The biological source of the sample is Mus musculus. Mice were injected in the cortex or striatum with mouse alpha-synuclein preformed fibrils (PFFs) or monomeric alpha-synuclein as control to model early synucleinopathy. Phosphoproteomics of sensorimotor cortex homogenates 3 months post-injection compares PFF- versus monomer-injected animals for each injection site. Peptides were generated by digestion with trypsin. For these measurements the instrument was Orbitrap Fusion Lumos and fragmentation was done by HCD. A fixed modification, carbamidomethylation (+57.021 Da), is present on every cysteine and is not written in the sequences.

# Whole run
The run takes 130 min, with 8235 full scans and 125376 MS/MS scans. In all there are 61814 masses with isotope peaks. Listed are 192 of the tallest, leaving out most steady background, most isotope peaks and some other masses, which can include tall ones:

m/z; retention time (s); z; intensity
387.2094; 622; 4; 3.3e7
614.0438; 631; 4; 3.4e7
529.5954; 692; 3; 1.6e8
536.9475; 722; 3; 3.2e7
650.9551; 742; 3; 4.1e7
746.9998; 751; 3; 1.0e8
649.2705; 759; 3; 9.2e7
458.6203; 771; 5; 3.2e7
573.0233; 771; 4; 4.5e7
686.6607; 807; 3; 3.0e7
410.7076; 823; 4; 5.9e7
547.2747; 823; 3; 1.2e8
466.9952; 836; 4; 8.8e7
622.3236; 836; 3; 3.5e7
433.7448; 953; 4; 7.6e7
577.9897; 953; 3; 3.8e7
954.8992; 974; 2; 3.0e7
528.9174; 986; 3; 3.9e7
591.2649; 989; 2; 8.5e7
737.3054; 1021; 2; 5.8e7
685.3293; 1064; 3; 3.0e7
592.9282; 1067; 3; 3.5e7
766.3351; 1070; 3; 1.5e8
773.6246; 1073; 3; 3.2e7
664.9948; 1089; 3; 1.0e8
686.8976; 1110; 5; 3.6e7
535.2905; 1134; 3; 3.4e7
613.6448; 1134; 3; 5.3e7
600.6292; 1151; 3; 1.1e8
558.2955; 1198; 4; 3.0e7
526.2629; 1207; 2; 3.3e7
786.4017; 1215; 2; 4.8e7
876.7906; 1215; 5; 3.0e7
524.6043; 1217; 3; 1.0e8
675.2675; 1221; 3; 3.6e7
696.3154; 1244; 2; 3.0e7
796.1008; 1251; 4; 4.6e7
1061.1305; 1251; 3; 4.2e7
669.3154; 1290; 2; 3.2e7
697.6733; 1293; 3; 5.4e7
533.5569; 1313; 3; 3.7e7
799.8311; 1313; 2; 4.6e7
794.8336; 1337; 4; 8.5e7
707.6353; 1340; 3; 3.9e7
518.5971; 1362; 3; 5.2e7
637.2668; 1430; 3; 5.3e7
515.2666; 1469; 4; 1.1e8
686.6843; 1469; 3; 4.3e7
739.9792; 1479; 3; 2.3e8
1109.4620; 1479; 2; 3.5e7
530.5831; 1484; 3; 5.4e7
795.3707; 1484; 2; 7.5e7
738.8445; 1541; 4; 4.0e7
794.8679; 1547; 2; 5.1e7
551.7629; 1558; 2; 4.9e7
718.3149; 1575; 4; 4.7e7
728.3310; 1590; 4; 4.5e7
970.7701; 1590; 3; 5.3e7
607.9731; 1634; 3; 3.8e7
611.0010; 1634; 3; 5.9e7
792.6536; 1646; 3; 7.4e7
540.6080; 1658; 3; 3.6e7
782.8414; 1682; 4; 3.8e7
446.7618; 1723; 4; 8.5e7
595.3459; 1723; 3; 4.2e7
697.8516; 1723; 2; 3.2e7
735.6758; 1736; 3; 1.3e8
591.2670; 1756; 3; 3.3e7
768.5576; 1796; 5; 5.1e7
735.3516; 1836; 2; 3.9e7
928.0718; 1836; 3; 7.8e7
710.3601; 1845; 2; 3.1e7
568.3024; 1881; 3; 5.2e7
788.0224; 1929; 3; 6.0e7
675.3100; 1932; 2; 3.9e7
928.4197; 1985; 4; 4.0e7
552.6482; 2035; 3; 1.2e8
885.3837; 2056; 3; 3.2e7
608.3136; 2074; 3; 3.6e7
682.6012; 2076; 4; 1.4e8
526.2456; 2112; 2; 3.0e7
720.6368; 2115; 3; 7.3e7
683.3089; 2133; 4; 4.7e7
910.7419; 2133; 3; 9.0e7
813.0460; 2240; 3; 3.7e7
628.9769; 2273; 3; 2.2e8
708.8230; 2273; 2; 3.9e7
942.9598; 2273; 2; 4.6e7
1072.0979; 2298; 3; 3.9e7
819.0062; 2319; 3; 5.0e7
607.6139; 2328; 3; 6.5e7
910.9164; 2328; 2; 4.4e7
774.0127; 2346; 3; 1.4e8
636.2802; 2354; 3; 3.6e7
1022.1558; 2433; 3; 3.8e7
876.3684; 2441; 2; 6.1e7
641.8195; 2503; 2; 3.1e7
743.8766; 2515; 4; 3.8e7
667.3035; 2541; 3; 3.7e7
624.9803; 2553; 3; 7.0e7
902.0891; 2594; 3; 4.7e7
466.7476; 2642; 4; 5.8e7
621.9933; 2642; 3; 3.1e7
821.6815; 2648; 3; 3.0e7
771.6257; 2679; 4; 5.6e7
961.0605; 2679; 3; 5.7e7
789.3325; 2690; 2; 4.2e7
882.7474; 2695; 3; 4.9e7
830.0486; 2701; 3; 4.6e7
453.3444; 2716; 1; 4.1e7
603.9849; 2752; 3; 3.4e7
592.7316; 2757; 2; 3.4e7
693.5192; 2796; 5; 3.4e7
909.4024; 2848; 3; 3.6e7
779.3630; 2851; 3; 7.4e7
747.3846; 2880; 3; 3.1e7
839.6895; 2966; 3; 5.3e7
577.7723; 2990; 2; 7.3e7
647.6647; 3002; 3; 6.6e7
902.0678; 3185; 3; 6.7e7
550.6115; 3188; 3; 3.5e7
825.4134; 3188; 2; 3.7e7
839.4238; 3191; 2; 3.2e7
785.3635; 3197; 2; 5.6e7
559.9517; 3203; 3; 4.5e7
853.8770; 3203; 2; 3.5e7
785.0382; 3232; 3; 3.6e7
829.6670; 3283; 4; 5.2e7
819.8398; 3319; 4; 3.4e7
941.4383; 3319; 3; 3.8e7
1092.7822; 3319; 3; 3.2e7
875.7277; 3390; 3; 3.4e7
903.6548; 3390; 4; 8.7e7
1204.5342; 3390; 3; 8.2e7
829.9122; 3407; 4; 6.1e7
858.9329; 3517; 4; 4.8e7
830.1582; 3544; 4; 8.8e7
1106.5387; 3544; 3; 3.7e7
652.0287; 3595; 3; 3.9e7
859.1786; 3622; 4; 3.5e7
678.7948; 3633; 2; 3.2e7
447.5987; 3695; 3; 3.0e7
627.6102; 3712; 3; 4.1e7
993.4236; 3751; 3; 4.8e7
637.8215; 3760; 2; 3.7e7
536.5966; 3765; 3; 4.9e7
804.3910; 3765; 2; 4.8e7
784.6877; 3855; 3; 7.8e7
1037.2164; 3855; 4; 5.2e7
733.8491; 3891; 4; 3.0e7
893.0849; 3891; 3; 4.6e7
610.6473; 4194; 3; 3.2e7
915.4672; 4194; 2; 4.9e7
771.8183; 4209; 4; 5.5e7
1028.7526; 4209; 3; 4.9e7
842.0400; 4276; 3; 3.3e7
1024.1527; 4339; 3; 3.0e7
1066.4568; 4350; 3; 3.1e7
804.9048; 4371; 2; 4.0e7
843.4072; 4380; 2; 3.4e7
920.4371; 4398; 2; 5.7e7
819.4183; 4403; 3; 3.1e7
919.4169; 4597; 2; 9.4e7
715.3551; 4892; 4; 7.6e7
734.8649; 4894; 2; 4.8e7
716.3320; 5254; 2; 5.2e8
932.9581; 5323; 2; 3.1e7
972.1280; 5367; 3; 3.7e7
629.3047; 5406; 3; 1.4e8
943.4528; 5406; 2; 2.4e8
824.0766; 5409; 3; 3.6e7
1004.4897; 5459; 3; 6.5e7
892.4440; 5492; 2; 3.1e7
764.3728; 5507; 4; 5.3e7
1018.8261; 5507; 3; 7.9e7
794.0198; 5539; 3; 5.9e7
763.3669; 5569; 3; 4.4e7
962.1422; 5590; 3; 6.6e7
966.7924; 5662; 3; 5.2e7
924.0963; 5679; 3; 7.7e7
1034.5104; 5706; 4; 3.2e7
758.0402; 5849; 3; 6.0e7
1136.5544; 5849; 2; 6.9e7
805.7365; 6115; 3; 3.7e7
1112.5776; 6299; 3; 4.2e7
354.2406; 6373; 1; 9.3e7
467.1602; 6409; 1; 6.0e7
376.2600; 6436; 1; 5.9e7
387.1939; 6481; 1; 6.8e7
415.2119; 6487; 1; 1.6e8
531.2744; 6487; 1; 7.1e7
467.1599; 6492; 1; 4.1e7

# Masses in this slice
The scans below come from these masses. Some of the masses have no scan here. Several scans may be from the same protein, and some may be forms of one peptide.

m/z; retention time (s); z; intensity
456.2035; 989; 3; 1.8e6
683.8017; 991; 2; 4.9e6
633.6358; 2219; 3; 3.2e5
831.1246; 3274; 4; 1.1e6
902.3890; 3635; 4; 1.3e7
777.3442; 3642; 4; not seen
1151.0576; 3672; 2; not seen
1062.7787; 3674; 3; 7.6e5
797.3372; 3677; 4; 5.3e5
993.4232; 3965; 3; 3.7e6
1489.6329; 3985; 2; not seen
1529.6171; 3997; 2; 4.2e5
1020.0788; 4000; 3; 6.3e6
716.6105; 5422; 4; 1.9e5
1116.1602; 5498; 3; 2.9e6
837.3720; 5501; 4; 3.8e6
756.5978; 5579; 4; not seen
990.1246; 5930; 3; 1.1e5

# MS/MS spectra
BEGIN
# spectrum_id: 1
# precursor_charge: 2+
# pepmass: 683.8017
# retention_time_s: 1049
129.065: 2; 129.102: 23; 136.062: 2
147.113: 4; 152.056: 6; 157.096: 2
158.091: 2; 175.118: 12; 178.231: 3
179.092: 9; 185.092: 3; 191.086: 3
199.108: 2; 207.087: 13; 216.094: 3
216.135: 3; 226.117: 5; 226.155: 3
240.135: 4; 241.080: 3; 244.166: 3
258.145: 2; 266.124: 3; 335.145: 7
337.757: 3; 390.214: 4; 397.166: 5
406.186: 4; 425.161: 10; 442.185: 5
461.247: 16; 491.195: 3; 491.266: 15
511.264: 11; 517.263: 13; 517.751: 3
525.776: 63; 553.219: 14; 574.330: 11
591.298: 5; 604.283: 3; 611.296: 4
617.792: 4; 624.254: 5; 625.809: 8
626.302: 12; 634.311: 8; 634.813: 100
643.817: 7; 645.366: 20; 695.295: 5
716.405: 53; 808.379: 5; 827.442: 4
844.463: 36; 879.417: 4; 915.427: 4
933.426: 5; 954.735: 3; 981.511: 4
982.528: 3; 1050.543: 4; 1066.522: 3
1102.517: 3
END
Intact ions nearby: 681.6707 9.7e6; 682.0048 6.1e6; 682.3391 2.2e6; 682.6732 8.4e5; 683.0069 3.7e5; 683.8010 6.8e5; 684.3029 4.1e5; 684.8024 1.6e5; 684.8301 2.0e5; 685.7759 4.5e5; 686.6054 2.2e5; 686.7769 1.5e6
Best candidate: SMS(+79.97)HQAAIASQR (98%)
Ion assignments: {"y1-NH3": 158.091, "y1": 175.118, "a2": 191.086, "HQ internal": 266.124, "y3": 390.214, "b4-H3PO4": 425.161, "y4": 461.247, "y9^2": 491.266, "y10-H3PO4^2": 525.776, "b5-H3PO4": 553.219, "y5": 574.330, "y11-H3PO4^2": 591.298, "b6-H3PO4": 624.254, "prec-H3PO4^2": 634.813, "y6": 645.366, "b7-H3PO4": 695.295, "y7": 716.405, "b8-H3PO4": 808.379, "y8-NH3": 827.442, "y8": 844.463, "b9-H3PO4": 879.417, "y9": 981.511, "y10-H3PO4": 1050.543}

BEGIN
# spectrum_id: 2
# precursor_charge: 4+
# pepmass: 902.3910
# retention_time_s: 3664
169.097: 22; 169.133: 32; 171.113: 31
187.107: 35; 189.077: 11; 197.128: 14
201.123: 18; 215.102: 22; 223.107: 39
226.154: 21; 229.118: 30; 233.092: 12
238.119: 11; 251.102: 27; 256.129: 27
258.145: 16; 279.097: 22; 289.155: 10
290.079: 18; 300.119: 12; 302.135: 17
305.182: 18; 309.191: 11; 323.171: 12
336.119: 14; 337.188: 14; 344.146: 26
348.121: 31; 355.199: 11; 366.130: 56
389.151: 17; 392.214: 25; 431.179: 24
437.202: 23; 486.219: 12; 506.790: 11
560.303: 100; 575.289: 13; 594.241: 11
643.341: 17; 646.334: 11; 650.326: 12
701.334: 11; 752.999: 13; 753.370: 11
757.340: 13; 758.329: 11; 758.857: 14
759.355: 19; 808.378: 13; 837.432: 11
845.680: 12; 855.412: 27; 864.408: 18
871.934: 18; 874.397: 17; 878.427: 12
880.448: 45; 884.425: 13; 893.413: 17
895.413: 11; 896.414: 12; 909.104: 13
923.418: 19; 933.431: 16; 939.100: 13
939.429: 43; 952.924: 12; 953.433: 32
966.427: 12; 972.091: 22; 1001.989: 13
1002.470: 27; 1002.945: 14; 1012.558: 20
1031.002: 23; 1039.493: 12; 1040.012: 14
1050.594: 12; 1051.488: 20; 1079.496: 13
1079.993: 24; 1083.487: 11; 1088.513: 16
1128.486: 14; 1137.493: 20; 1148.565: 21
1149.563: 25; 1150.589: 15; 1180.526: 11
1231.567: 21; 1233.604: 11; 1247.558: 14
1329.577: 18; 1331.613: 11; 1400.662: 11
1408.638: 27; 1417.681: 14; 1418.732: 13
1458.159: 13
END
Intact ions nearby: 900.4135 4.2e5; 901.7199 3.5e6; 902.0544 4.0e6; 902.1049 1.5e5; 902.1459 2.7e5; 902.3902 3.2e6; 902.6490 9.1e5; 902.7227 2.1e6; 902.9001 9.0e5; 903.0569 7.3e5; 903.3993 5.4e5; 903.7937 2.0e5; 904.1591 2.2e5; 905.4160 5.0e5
Best candidate: YSDVEVPASVTGHSFAS(+79.97)DGDSGTCSPLRHSFQK selected as M+1 (65%); or YSDVEVPASVTGHS(+79.97)FASDGDSGTCSPLRHSFQK selected as M+1 (20%)
Ion assignments (top candidate): {"a2": 223.107, "b2-H2O": 233.092, "b2": 251.102, "y2-NH3": 258.145, "b3-H2O": 348.121, "b3": 366.130, "y8^2": 506.790, "b5": 594.241, "y5": 646.334, "y16^2": 896.414, "y18-H3PO4^2": 966.427, "y8": 1012.558, "y20-H3PO4^2": 1083.487, "b11": 1148.565, "b11+i": 1149.563, "y22-H3PO4^2": 1180.526, "y24^2": 1329.577, "y12-NH3": 1400.662, "y12": 1417.681}

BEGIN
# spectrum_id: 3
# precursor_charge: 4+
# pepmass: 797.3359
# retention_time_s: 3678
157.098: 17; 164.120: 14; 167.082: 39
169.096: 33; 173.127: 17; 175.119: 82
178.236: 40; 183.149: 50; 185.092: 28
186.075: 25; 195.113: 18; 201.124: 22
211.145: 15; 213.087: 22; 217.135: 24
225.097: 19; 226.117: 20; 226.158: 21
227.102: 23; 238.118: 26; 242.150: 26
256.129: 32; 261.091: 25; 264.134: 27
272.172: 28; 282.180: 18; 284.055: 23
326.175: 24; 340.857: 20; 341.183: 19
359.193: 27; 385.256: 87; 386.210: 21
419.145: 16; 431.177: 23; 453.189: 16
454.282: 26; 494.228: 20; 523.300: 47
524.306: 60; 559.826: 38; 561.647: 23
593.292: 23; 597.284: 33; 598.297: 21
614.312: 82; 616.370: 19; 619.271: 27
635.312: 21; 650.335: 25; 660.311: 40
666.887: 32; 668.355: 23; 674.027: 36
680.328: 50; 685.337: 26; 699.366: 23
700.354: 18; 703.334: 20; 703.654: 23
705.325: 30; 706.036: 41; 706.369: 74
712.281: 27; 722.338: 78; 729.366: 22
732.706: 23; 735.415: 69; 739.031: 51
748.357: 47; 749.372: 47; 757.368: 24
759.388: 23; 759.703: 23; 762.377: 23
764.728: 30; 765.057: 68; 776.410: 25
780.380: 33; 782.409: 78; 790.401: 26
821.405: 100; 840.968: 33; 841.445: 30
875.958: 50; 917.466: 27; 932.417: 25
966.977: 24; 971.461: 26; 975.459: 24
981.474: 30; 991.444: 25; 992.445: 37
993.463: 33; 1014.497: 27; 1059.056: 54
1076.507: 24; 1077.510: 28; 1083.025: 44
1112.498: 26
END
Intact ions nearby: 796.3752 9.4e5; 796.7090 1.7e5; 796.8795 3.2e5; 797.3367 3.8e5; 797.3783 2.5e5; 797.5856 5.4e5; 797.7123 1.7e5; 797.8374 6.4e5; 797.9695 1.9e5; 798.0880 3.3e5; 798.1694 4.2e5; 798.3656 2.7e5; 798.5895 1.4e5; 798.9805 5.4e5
Best candidate: KYSDVEVPAS(+79.97)VTGHSFASDGDSGTCS(+79.97)PLR (35%); or KYSDVEVPASVTGHSFASDGDS(+79.97)GTCS(+79.97)PLR (15%); or KYSDVEVPASVTGHSFAS(+79.97)DGDSGTCS(+79.97)PLR (10%)
Ion assignments (top candidate): {"y1": 175.119, "y3": 385.256, "y4-H3PO4": 454.282, "b4": 494.228, "b5": 593.292, "y5-H3PO4": 614.312, "b17^3": 619.271, "y5": 712.281, "b6": 722.338, "b7": 821.405}

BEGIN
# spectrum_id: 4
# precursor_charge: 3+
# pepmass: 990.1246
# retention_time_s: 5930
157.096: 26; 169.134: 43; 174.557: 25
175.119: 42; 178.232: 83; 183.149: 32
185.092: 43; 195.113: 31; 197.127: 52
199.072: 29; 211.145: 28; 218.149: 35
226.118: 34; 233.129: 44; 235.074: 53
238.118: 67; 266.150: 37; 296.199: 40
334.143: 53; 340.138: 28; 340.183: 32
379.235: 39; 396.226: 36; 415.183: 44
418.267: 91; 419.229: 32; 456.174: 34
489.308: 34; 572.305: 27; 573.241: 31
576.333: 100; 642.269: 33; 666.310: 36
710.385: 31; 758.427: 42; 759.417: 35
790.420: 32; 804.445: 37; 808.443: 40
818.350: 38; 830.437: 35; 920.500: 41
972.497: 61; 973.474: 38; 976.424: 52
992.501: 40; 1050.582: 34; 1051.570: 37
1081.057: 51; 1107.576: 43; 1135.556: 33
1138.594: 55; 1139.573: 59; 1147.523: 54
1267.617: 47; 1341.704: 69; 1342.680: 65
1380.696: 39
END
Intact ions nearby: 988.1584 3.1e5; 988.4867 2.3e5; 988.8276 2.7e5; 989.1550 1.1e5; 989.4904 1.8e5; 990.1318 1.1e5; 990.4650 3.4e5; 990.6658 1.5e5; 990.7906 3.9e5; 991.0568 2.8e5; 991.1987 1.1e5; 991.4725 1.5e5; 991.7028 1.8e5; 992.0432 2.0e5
Best candidate: VSM(+15.99)ILQS(+79.97)PAFCEELESMIQEQFKK (85%)
Ion assignments: {"b3": 334.143, "y6-NH3": 790.420, "y15^2": 973.474, "y8": 1051.570, "y9": 1138.594, "y10": 1267.617, "y11": 1380.696}

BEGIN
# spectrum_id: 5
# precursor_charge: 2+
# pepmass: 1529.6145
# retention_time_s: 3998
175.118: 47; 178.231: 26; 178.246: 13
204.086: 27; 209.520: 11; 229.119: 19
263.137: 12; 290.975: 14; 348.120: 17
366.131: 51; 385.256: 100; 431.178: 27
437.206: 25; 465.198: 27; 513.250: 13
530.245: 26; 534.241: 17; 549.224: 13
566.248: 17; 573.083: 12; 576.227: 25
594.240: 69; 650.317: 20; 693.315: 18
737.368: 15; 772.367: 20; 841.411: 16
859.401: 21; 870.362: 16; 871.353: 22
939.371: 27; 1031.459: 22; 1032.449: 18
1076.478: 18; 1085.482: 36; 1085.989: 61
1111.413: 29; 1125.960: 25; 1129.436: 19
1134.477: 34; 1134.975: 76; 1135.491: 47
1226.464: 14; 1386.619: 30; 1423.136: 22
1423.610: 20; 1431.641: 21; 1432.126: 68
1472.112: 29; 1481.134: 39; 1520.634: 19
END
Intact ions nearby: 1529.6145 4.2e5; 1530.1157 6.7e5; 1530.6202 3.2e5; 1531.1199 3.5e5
Best candidate: YSDVEVPASVTGHS(+79.97)FASDGDSGTCS(+79.97)PLR (50%); or YSDVEVPASVTGHSFAS(+79.97)DGDSGTCS(+79.97)PLR (25%)
Ion assignments (top candidate): {"y1": 175.118, "VE internal": 229.119, "b3-H2O": 348.120, "b3": 366.131, "y3": 385.256, "SDVE internal": 431.178, "a4": 437.206, "b4": 465.198, "y4-H2O": 534.241, "a5": 566.248, "b5-H2O": 576.227, "b5": 594.240, "b6": 693.315, "y8-H3PO4": 859.401, "y7": 870.362, "y8-H2O": 939.371, "y10-H3PO4": 1031.459, "y10-H2O": 1111.413, "y10": 1129.436, "y22-H3PO4^2": 1134.477, "y22-H3PO4^2+i": 1134.975, "y11-H2O": 1226.464}

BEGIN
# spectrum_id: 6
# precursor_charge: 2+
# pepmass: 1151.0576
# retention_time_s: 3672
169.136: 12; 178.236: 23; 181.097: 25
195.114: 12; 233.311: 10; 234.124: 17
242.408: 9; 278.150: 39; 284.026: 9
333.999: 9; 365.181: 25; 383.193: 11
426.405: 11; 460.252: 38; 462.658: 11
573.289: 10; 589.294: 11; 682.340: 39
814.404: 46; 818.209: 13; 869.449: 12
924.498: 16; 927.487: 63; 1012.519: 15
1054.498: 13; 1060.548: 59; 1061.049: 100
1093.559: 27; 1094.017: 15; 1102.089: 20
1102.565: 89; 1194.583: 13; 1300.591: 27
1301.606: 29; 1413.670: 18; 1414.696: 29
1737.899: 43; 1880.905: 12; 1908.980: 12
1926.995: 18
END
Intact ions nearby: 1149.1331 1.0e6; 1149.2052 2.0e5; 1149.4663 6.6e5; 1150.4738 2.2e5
Best candidate: T(+79.97)PPSTPVKLEEDLPQEPTSR (90%); or TPPST(+79.97)PVKLEEDLPQEPTSR (10%)
Ion assignments (top candidate): {"b2-H3PO4": 181.097, "PP internal": 195.114, "b3-H3PO4": 278.150, "b4-H3PO4": 365.181, "PPST internal": 383.193, "y4": 460.252, "y5": 589.294, "y7": 814.404, "y15^2": 869.449, "y8": 927.487, "y19^2": 1060.548, "y19^2+i": 1061.049, "y11": 1300.591, "y11+i": 1301.606, "y12": 1413.670, "y15": 1737.899, "y17-NH3": 1908.980}

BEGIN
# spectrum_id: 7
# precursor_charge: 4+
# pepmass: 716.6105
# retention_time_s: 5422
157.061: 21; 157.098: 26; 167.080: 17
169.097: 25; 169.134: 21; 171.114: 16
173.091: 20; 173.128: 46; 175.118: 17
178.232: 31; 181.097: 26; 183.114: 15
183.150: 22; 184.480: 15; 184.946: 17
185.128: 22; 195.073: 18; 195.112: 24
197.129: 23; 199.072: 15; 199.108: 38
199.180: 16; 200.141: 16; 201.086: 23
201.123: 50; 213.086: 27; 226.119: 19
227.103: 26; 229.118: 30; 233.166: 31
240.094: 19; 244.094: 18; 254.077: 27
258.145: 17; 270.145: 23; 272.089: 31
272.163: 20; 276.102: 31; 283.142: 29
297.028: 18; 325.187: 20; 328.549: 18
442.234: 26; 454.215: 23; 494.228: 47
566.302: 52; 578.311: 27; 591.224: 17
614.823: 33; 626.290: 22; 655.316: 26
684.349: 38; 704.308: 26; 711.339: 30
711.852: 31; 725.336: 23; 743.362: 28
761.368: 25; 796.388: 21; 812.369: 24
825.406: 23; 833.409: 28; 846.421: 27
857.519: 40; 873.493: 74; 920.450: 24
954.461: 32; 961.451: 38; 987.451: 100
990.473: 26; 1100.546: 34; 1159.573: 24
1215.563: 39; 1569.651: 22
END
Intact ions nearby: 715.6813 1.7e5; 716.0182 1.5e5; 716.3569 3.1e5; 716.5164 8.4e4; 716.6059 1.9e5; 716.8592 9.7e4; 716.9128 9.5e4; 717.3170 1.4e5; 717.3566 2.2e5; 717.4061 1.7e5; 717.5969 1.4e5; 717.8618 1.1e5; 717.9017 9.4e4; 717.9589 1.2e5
Best candidate: LPLTRS(+79.97)QNNFVAILDLPEGEHQYK selected as M+1 (30%); or LPLT(+79.97)RSQNNFVAILDLPEGEHQYK selected as M+1 (20%)
Ion assignments (top candidate): {"a2": 183.150, "y8^2": 494.228, "b10^2": 626.290, "b12^2": 711.339, "prec-H2O^4": 711.852, "y6": 761.368, "y8": 987.451, "b8": 990.473, "y9": 1100.546, "y10": 1215.563}

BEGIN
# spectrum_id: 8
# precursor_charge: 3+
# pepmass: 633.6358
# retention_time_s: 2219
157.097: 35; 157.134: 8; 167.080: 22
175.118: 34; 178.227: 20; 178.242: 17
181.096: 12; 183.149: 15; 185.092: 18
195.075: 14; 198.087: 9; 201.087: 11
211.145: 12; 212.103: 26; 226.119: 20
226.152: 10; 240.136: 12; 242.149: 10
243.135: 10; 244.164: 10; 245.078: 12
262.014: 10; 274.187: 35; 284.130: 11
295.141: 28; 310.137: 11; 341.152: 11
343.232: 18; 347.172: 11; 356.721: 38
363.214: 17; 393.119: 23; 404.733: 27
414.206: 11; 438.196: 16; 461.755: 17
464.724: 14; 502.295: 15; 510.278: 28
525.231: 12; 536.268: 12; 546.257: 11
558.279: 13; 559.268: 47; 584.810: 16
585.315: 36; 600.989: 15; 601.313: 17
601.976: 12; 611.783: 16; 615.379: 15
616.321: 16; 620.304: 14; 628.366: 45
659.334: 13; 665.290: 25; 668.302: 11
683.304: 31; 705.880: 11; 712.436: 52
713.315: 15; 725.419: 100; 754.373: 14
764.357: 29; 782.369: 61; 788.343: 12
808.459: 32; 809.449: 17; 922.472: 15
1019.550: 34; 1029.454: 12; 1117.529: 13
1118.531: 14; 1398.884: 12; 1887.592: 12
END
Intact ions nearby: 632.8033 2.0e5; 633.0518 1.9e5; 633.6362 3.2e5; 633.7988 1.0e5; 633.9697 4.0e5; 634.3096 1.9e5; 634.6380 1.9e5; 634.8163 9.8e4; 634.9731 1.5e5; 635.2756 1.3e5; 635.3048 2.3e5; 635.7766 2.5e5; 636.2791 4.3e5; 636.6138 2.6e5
Best candidate: SPPDQSAVPNT(+79.97)PPSTPVK (98%)
Ion assignments: {"a2": 157.097, "b2-H2O": 167.080, "b2": 185.092, "PN internal": 212.103, "y3": 343.232, "y7^2": 363.214, "PNT(+79.97) internal": 393.119, "y8-H3PO4^2": 404.733, "PPDQ internal": 438.196, "y9-H3PO4^2": 461.755, "y10-H3PO4^2": 510.278, "b5": 525.231, "y10^2": 559.268, "y6": 628.366, "b7-H2O": 665.290, "b7": 683.304, "y7": 725.419, "a8": 754.373, "b8-H2O": 764.357, "b8": 782.369, "y8-H3PO4": 808.459, "y10-H3PO4": 1019.550, "y10": 1117.529, "y10+i": 1118.531}

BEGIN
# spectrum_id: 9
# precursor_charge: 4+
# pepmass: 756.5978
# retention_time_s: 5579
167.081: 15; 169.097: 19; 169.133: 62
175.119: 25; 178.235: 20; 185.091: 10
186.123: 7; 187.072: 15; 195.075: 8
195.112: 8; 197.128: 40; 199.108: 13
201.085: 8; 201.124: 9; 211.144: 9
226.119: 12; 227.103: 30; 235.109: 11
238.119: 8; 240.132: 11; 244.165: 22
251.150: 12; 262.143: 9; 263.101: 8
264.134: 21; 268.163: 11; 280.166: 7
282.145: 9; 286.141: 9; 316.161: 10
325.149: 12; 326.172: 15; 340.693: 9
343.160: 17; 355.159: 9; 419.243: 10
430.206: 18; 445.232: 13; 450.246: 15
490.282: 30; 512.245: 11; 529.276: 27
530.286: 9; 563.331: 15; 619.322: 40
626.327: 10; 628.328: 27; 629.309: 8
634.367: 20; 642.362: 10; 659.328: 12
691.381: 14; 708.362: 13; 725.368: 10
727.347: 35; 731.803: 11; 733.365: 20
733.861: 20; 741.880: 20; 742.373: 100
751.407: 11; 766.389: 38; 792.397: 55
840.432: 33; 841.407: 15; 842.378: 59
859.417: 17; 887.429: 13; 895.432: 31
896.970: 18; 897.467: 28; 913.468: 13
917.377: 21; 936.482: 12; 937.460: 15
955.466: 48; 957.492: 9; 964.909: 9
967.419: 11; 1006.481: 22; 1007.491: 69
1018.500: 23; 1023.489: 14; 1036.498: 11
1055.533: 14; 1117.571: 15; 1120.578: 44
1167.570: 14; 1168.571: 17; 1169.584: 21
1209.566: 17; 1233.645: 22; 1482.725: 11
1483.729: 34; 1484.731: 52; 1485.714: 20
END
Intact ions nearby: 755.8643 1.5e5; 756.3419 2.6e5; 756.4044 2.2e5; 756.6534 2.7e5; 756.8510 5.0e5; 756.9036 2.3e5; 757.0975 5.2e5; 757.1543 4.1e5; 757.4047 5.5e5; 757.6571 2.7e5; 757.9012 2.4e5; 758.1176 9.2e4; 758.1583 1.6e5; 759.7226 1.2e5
Best candidate: SPGTPAGEGSGS(+79.97)PPKWQIGEQEFEALMR (60%); or SPGTPAGEGS(+79.97)GSPPKWQIGEQEFEALMR (20%); or S(+79.97)PGTPAGEGSGSPPKWQIGEQEFEALMR (5%)
Ion assignments (top candidate): {"b2-H2O": 167.081, "y1": 175.119, "b2": 185.091, "b4-H2O": 325.149, "b4": 343.160, "y3": 419.243, "y4": 490.282, "y8^2": 512.245, "y5": 619.322, "y6": 766.389, "b19-H3PO4^2": 887.429, "y7": 895.432, "y8": 1023.489}
Likely also present: HIAQLAGNSDLILPVPAFNVINGGSHAGNK [z=4] - b2 251.150, b4 450.246, b5 563.331, b6 634.367, b7 691.381, y8 727.347, b10 1007.491, b11 1120.578

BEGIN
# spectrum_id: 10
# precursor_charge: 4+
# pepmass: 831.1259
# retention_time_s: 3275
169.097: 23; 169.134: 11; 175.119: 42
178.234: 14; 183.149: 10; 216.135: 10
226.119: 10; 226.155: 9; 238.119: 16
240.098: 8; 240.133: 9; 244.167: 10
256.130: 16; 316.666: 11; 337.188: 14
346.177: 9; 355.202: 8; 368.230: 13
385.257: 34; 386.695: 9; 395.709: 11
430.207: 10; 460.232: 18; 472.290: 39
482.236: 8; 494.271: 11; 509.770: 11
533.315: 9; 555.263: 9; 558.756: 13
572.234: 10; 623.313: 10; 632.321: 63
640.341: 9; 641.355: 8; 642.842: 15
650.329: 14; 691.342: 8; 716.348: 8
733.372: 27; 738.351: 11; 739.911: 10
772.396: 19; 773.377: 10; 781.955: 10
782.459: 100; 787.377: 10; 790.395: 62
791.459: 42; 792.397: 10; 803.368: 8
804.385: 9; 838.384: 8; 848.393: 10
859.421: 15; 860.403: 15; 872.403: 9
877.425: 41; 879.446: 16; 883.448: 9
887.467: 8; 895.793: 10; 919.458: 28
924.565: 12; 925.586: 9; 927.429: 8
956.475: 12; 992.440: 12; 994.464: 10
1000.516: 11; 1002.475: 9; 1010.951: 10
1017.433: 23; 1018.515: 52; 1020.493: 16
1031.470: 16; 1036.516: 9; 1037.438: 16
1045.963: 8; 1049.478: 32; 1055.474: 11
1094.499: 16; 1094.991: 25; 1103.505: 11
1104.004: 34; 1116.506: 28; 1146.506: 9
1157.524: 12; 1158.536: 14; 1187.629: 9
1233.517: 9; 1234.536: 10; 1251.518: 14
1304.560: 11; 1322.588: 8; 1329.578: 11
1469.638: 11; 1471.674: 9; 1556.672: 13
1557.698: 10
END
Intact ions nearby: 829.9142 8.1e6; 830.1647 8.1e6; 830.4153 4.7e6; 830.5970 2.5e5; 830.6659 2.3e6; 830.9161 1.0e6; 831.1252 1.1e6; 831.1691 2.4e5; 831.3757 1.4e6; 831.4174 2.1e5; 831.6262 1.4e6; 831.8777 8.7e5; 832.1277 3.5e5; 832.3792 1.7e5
Best candidate: SKKYS(+79.97)DVEVPASVTGHSFASDGDSGTCSPLR (90%); or S(+79.97)KKYSDVEVPASVTGHSFASDGDSGTCSPLR (10%)
Ion assignments (top candidate): {"PA internal": 169.097, "y1": 175.119, "b2": 216.135, "PAS-H2O internal": 238.119, "PAS internal": 256.130, "y5^2": 316.666, "b6-H3PO4^2": 346.177, "VPAS internal": 355.202, "y3-NH3": 368.230, "y3": 385.257, "y7-H2O^2": 386.695, "b7-H3PO4^2": 395.709, "y8-H2O^2": 430.207, "b8-H3PO4^2": 460.232, "y4": 472.290, "b9-H3PO4^2": 509.770, "b9^2": 558.756, "y5": 632.321, "b6-H3PO4": 691.342, "y6-NH3": 716.348, "y6": 733.372, "y7": 790.395, "y8-H2O": 859.421, "y8-NH3": 860.403, "y8": 877.425, "b8-H3PO4": 919.458, "y9": 992.440, "y20-NH3^2": 1010.951, "b8": 1017.433, "b9-H3PO4": 1018.515, "y10-H2O": 1031.470, "y21-H2O^2": 1045.963, "y10": 1049.478, "y22-H2O^2": 1094.499, "y22-NH3^2": 1094.991, "y22^2": 1103.505, "b9": 1116.506, "y11-H2O": 1146.506, "y12-H2O": 1233.517, "y12": 1251.518, "y13-H2O": 1304.560, "y13": 1322.588, "y14": 1469.638, "y15": 1556.672}

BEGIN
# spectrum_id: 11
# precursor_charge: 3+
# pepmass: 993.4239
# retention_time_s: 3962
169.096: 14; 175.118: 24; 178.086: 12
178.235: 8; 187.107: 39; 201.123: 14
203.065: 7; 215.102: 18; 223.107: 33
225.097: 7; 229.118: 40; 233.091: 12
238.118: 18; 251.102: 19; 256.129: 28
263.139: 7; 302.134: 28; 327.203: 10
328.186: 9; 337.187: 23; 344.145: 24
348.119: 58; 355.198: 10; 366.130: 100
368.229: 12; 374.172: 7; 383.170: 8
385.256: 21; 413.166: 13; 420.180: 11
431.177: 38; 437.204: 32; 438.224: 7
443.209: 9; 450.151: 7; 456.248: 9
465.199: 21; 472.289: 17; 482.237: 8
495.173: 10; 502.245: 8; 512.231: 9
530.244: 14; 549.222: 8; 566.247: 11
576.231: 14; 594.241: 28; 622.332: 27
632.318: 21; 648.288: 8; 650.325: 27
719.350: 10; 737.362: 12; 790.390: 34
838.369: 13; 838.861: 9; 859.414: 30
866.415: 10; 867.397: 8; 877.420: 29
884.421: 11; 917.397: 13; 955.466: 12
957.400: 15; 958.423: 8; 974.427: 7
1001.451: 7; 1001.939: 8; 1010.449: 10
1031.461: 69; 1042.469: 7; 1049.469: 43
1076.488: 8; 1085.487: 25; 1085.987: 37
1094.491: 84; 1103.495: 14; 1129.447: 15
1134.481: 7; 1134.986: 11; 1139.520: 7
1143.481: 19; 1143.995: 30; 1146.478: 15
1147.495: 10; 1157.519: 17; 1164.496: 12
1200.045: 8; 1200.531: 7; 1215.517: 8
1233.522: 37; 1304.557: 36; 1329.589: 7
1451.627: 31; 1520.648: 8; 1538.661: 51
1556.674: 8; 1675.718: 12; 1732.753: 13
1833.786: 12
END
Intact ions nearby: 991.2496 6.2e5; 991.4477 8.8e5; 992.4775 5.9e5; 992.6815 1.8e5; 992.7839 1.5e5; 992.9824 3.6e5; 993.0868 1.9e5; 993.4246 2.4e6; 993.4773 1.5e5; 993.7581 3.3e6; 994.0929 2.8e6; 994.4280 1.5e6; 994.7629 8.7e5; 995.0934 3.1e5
Relative to scan 10, the neutral mass is about 343.22 Da lighter. Shared peaks include scan 10's y1, y3, y4, y5 and y7.
Best candidate: YSDVEVPASVTGHSFASDGDS(+79.97)GTCSPLR (80%); or YSDVEVPASVTGHSFAS(+79.97)DGDSGTCSPLR (15%)
Ion assignments (top candidate): {"PA internal": 169.096, "y1": 175.118, "SV internal": 187.107, "VT internal": 201.123, "SD internal": 203.065, "DV internal": 215.102, "a2": 223.107, "HS internal": 225.097, "VE internal": 229.118, "b2-H2O": 233.091, "PAS-H2O internal": 238.118, "b2": 251.102, "PAS internal": 256.129, "SDV internal": 302.134, "VEV internal": 328.186, "DVE internal": 344.145, "b3-H2O": 348.119, "VPAS internal": 355.198, "b3": 366.130, "y3-NH3": 368.229, "TGHS internal": 383.170, "y3": 385.256, "SDVE internal": 431.177, "a4": 437.204, "PASVT internal": 456.248, "b4": 465.199, "y4": 472.289, "a5": 566.247, "b5-H2O": 576.231, "b5": 594.241, "y5": 632.318, "y7": 790.390, "y16-H3PO4^2": 838.369, "y8-H3PO4": 859.414, "y18-H3PO4^2": 917.397, "y9-H3PO4": 974.427, "y20-H3PO4^2": 1010.449, "y10-H3PO4": 1031.461, "y22-H3PO4^2": 1094.491, "y10": 1129.447, "y22-H2O^2": 1134.481, "y22-H2O^2+i": 1134.986, "y22^2": 1143.481, "y11-H3PO4": 1146.478, "y12-H3PO4": 1233.522, "y13-H3PO4": 1304.557, "y14-H3PO4": 1451.627, "y15-H3PO4": 1538.661, "y16-H3PO4": 1675.718, "y17-H3PO4": 1732.753, "y18-H3PO4": 1833.786}

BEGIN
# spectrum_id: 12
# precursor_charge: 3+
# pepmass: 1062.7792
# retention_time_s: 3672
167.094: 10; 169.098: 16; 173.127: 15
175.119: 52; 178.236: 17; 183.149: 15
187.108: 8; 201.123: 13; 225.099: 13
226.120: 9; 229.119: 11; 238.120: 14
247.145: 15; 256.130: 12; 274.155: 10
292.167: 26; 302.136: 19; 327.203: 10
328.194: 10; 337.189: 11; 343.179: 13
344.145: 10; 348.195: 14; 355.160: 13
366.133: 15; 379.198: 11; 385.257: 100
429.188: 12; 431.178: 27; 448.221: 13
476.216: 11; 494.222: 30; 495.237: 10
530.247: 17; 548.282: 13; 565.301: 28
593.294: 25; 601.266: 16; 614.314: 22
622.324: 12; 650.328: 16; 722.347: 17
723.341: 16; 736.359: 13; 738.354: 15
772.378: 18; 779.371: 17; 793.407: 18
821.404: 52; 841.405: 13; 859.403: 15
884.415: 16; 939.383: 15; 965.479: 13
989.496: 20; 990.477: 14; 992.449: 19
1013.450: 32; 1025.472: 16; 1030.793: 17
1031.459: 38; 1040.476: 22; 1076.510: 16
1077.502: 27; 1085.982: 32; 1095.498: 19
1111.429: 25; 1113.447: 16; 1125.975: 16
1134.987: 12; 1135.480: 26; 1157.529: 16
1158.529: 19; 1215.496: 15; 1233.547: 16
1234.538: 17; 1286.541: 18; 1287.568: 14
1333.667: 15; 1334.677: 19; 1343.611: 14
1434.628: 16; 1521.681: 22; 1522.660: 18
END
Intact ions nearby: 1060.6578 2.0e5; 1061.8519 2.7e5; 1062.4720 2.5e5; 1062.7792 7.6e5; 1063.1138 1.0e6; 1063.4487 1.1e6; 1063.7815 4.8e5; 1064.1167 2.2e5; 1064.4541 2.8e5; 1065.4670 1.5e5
Best candidate: KYSDVEVPASVTGHSFAS(+79.97)DGDSGTCS(+79.97)PLR (55%); or KYSDVEVPASVTGHSFASDGDS(+79.97)GTCS(+79.97)PLR (25%); or KYSDVEVPASVTGHS(+79.97)FASDGDSGTCS(+79.97)PLR (15%)
Ion assignments (top candidate): {"y1": 175.119, "PAS-H2O internal": 238.120, "PAS internal": 256.130, "b2-H2O": 274.155, "b2": 292.167, "SDV internal": 302.136, "DVE internal": 344.145, "YSD internal": 366.133, "b3": 379.198, "y3": 385.257, "GHSF internal": 429.188, "SDVE internal": 431.178, "b4-H2O": 476.216, "b4": 494.222, "b10-NH3^2": 530.247, "a5": 565.301, "b5": 593.294, "y5-H3PO4": 614.314, "y7-H3PO4": 772.378, "b15^2": 779.371, "a7": 793.407, "b7": 821.404, "y8-H3PO4": 859.403, "y8-H2O": 939.383, "b9": 989.496, "y10-H3PO4": 1031.459, "y10-H2O": 1111.429, "b13": 1333.667, "b13+i": 1334.677}

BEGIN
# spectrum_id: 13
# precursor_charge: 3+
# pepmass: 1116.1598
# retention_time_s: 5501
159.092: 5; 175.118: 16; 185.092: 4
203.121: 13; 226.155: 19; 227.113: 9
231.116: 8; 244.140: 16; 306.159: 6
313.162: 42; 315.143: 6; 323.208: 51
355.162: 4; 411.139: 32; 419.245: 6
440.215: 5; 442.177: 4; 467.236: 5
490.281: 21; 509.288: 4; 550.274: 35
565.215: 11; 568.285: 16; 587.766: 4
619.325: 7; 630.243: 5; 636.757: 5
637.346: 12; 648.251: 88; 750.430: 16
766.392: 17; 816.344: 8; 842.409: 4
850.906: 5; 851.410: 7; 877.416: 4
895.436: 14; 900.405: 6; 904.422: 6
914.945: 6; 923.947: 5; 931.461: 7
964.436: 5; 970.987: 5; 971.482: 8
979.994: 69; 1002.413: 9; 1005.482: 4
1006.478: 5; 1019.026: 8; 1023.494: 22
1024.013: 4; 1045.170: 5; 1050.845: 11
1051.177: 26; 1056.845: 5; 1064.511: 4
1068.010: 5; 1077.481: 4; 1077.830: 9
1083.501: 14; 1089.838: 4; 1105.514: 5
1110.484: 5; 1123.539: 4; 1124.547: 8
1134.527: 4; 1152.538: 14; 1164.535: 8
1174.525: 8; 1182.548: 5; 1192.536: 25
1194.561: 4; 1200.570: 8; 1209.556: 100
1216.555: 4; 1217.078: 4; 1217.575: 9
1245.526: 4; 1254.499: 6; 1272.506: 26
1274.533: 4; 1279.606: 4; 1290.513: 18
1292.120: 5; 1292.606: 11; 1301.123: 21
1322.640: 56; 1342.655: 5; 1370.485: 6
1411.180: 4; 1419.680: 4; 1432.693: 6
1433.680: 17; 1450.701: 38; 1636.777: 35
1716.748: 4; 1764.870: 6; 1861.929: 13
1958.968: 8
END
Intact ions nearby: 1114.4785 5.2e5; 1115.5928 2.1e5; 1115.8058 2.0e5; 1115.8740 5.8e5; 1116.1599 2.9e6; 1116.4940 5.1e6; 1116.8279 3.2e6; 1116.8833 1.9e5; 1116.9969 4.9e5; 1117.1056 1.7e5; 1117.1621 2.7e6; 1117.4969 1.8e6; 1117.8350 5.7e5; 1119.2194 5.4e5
Best candidate: SRS(+79.97)PGT(+79.97)PAGEGSGSPPKWQIGEQEFEALMR (98%)
Ion assignments: {"imm. W": 159.092, "y1": 175.118, "SP internal": 185.092, "PK internal": 226.155, "b2-NH3": 227.113, "b2": 244.140, "y2": 306.159, "b3-H3PO4": 313.162, "WQ internal": 315.143, "PPK internal": 323.208, "PAGE internal": 355.162, "b3": 411.139, "y3": 419.245, "b5-H3PO4": 467.236, "y4": 490.281, "PPKW internal": 509.288, "b5": 565.215, "y5": 619.325, "PPKWQ internal": 637.346, "b6-H3PO4": 648.251, "PPKWQI internal": 750.430, "y6": 766.392, "b8-H3PO4": 816.344, "y7-H2O": 877.416, "y7": 895.436, "y15^2": 931.461, "y16-H2O^2": 970.987, "y16-NH3^2": 971.482, "y16^2": 979.994, "b10-H3PO4": 1002.413, "y8-H2O": 1005.482, "y8-H2O+i": 1006.478, "y8": 1023.494, "prec-H3PO4^3": 1083.501, "prec-NH3^3": 1110.484, "y9-H2O": 1134.527, "y9": 1152.538, "y10-NH3": 1192.536, "y10": 1209.556, "y22^2": 1217.078, "y22^2+i": 1217.575, "b14-H3PO4": 1290.513, "y24-H2O^2": 1292.120, "y24-NH3^2": 1292.606, "y24^2": 1301.123, "y11": 1322.640, "y25-H3PO4^2": 1342.655, "b14-H2O": 1370.485, "y27-H3PO4^2": 1419.680, "y12-H2O": 1432.693, "y12-NH3": 1433.680, "y12": 1450.701, "y13": 1636.777, "y14": 1764.870, "y15": 1861.929, "y16": 1958.968}

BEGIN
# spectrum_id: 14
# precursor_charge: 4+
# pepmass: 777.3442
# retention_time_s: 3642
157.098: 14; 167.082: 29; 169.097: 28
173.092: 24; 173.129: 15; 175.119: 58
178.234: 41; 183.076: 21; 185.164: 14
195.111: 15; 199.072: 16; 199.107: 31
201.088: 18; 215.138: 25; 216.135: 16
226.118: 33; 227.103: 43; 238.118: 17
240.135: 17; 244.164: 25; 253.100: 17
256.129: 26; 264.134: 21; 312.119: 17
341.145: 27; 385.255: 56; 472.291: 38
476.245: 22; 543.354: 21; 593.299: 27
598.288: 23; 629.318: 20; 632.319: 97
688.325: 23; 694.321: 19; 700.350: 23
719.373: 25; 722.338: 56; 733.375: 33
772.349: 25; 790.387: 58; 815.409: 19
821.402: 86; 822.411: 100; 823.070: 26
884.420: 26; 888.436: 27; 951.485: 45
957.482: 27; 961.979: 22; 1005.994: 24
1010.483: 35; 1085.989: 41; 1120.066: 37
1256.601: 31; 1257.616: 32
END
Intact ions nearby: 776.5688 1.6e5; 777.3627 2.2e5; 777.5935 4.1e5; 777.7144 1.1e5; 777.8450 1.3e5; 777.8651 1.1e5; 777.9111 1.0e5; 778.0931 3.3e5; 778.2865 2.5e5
Best candidate: KYSDVEVPASVTGHSFASDGDS(+79.97)GTCSPLR (45%); or KYSDVEVPASVTGHSFAS(+79.97)DGDSGTCSPLR (20%); or KYSDVEVPAS(+79.97)VTGHSFASDGDSGTCSPLR (15%)
Ion assignments (top candidate): {"y1": 175.119, "PAS-H2O internal": 238.118, "PAS internal": 256.129, "y3": 385.255, "y4": 472.291, "b5": 593.299, "y5": 632.319, "b6": 722.338, "y6": 733.375, "y7": 790.387, "b7": 821.402, "b17^2": 888.436}

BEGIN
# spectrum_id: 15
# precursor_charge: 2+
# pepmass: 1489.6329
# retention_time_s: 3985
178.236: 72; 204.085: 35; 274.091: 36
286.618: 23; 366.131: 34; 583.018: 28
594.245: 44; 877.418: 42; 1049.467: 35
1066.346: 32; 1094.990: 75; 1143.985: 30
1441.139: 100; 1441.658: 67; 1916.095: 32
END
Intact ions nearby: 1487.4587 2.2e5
Best candidate: YSDVEVPASVTGHS(+79.97)FASDGDSGTCSPLR (25%); or YSDVEVPASVTGHSFAS(+79.97)DGDSGTCSPLR (15%); or YSDVEVPAS(+79.97)VTGHSFASDGDSGTCSPLR (10%); or YSDVEVPASVT(+79.97)GHSFASDGDSGTCSPLR (5%)
Ion assignments (top candidate): {"b3": 366.131, "b5": 594.245, "y8": 877.418, "y10": 1049.467}

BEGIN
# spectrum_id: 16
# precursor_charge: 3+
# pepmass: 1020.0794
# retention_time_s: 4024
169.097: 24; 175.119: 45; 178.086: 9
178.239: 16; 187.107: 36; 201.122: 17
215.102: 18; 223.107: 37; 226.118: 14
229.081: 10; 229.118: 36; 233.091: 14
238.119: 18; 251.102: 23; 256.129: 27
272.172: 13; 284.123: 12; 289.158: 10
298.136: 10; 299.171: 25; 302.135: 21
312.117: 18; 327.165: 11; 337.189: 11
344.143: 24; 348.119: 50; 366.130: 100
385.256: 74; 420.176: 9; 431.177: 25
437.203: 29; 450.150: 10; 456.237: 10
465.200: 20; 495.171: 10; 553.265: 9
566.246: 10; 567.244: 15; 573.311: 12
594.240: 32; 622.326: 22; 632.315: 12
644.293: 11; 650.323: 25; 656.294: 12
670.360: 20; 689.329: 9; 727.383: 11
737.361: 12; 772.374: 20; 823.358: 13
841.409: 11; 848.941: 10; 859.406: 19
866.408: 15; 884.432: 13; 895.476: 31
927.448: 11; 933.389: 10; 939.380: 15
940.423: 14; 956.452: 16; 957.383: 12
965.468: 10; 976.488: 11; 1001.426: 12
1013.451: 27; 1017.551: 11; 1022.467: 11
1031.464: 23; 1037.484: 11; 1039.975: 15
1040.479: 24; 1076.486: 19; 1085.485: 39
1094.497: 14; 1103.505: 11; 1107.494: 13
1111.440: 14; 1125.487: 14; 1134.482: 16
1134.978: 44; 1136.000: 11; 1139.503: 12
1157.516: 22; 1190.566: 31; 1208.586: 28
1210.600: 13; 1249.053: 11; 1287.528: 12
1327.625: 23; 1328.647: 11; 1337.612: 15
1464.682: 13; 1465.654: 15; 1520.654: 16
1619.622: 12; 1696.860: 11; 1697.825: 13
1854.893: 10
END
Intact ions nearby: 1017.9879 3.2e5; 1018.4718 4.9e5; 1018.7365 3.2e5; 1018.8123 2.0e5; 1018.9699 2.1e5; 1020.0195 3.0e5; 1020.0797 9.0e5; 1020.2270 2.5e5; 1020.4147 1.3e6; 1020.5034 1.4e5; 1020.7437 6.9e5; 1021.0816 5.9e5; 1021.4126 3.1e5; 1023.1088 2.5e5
Compared with scan 10, the neutral mass is about 263.26 Da lighter. The peaks in common include that scan's y1, y3 and y5.
Best candidate: YSDVEVPASVTGHSFAS(+79.97)DGDSGT(+79.97)CSPLR (50%); or YSDVEVPASVTGHSFAS(+79.97)DGDSGTCS(+79.97)PLR (20%); or YSDVEVPASVTGHSFAS(+79.97)DGDS(+79.97)GTCSPLR (10%)
Ion assignments (top candidate): {"y1": 175.119, "a2": 223.107, "b2-H2O": 233.091, "PAS-H2O internal": 238.119, "b2": 251.102, "PAS internal": 256.129, "SDV-H2O internal": 284.123, "SDV internal": 302.135, "DVE internal": 344.143, "b3-H2O": 348.119, "b3": 366.130, "y3": 385.256, "SDVE internal": 431.177, "a4": 437.203, "b4": 465.200, "a5": 566.246, "b5": 594.240, "y5": 632.315, "y7-H3PO4": 772.374, "y8-H3PO4": 859.406, "y8-H2O": 939.380, "y8": 957.383, "y10-H3PO4": 1031.464, "y22-H3PO4^2": 1134.482}

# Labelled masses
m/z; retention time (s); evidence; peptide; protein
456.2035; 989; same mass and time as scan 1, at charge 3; SMS(+79.97)HQAAIASQR; Vps26b
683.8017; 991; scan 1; SMS(+79.97)HQAAIASQR; Vps26b
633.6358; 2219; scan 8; SPPDQSAVPNT(+79.97)PPSTPVK; Add1
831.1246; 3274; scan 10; SKKYS(+79.97)DVEVPASVTGHSFASDGDSGTCSPLR (site uncertain); Add1
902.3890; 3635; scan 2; YSDVEVPASVTGHSFAS(+79.97)DGDSGTCSPLRHSFQK selected as M+1 (site uncertain); Add1
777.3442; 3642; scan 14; KYSDVEVPASVTGHSFASDGDS(+79.97)GTCSPLR (only a guess); Add1, if the peptide is right
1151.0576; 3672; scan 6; T(+79.97)PPSTPVKLEEDLPQEPTSR (site uncertain); Add1
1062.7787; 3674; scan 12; KYSDVEVPASVTGHSFAS(+79.97)DGDSGTCS(+79.97)PLR (site uncertain); Add1
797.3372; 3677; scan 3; KYSDVEVPAS(+79.97)VTGHSFASDGDSGTCS(+79.97)PLR (only a guess); Add1, if the peptide is right
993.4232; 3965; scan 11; YSDVEVPASVTGHSFASDGDS(+79.97)GTCSPLR (site uncertain); Add1
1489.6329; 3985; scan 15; YSDVEVPASVTGHS(+79.97)FASDGDSGTCSPLR (only a guess); Add1, if the peptide is right
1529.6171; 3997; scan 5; YSDVEVPASVTGHS(+79.97)FASDGDSGTCS(+79.97)PLR (only a guess); Add1, if the peptide is right
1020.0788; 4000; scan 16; YSDVEVPASVTGHSFAS(+79.97)DGDSGT(+79.97)CSPLR (uncertain); Add1, if the peptide is right
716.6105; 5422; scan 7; LPLTRS(+79.97)QNNFVAILDLPEGEHQYK selected as M+1 (only a guess); Prkab1, if the peptide is right
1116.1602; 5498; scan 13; SRS(+79.97)PGT(+79.97)PAGEGSGSPPKWQIGEQEFEALMR; Add1
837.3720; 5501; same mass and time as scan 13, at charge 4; SRS(+79.97)PGT(+79.97)PAGEGSGSPPKWQIGEQEFEALMR; Add1
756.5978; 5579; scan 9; SPGTPAGEGSGS(+79.97)PPKWQIGEQEFEALMR (site uncertain); Add1
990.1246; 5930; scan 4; VSM(+15.99)ILQS(+79.97)PAFCEELESMIQEQFKK; Add1

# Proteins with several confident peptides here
- Scans 2, 4, 6, 8, 9, 10, 11, 12 and 13: 9 peptides of Alpha-adducin (Add1, Q9QYC0). These scans cover residues 58-81, 353-382, 404-439 and 600-629 of its 735 residues. Scans 3, 5, 14, 15 and 16 may belong here too.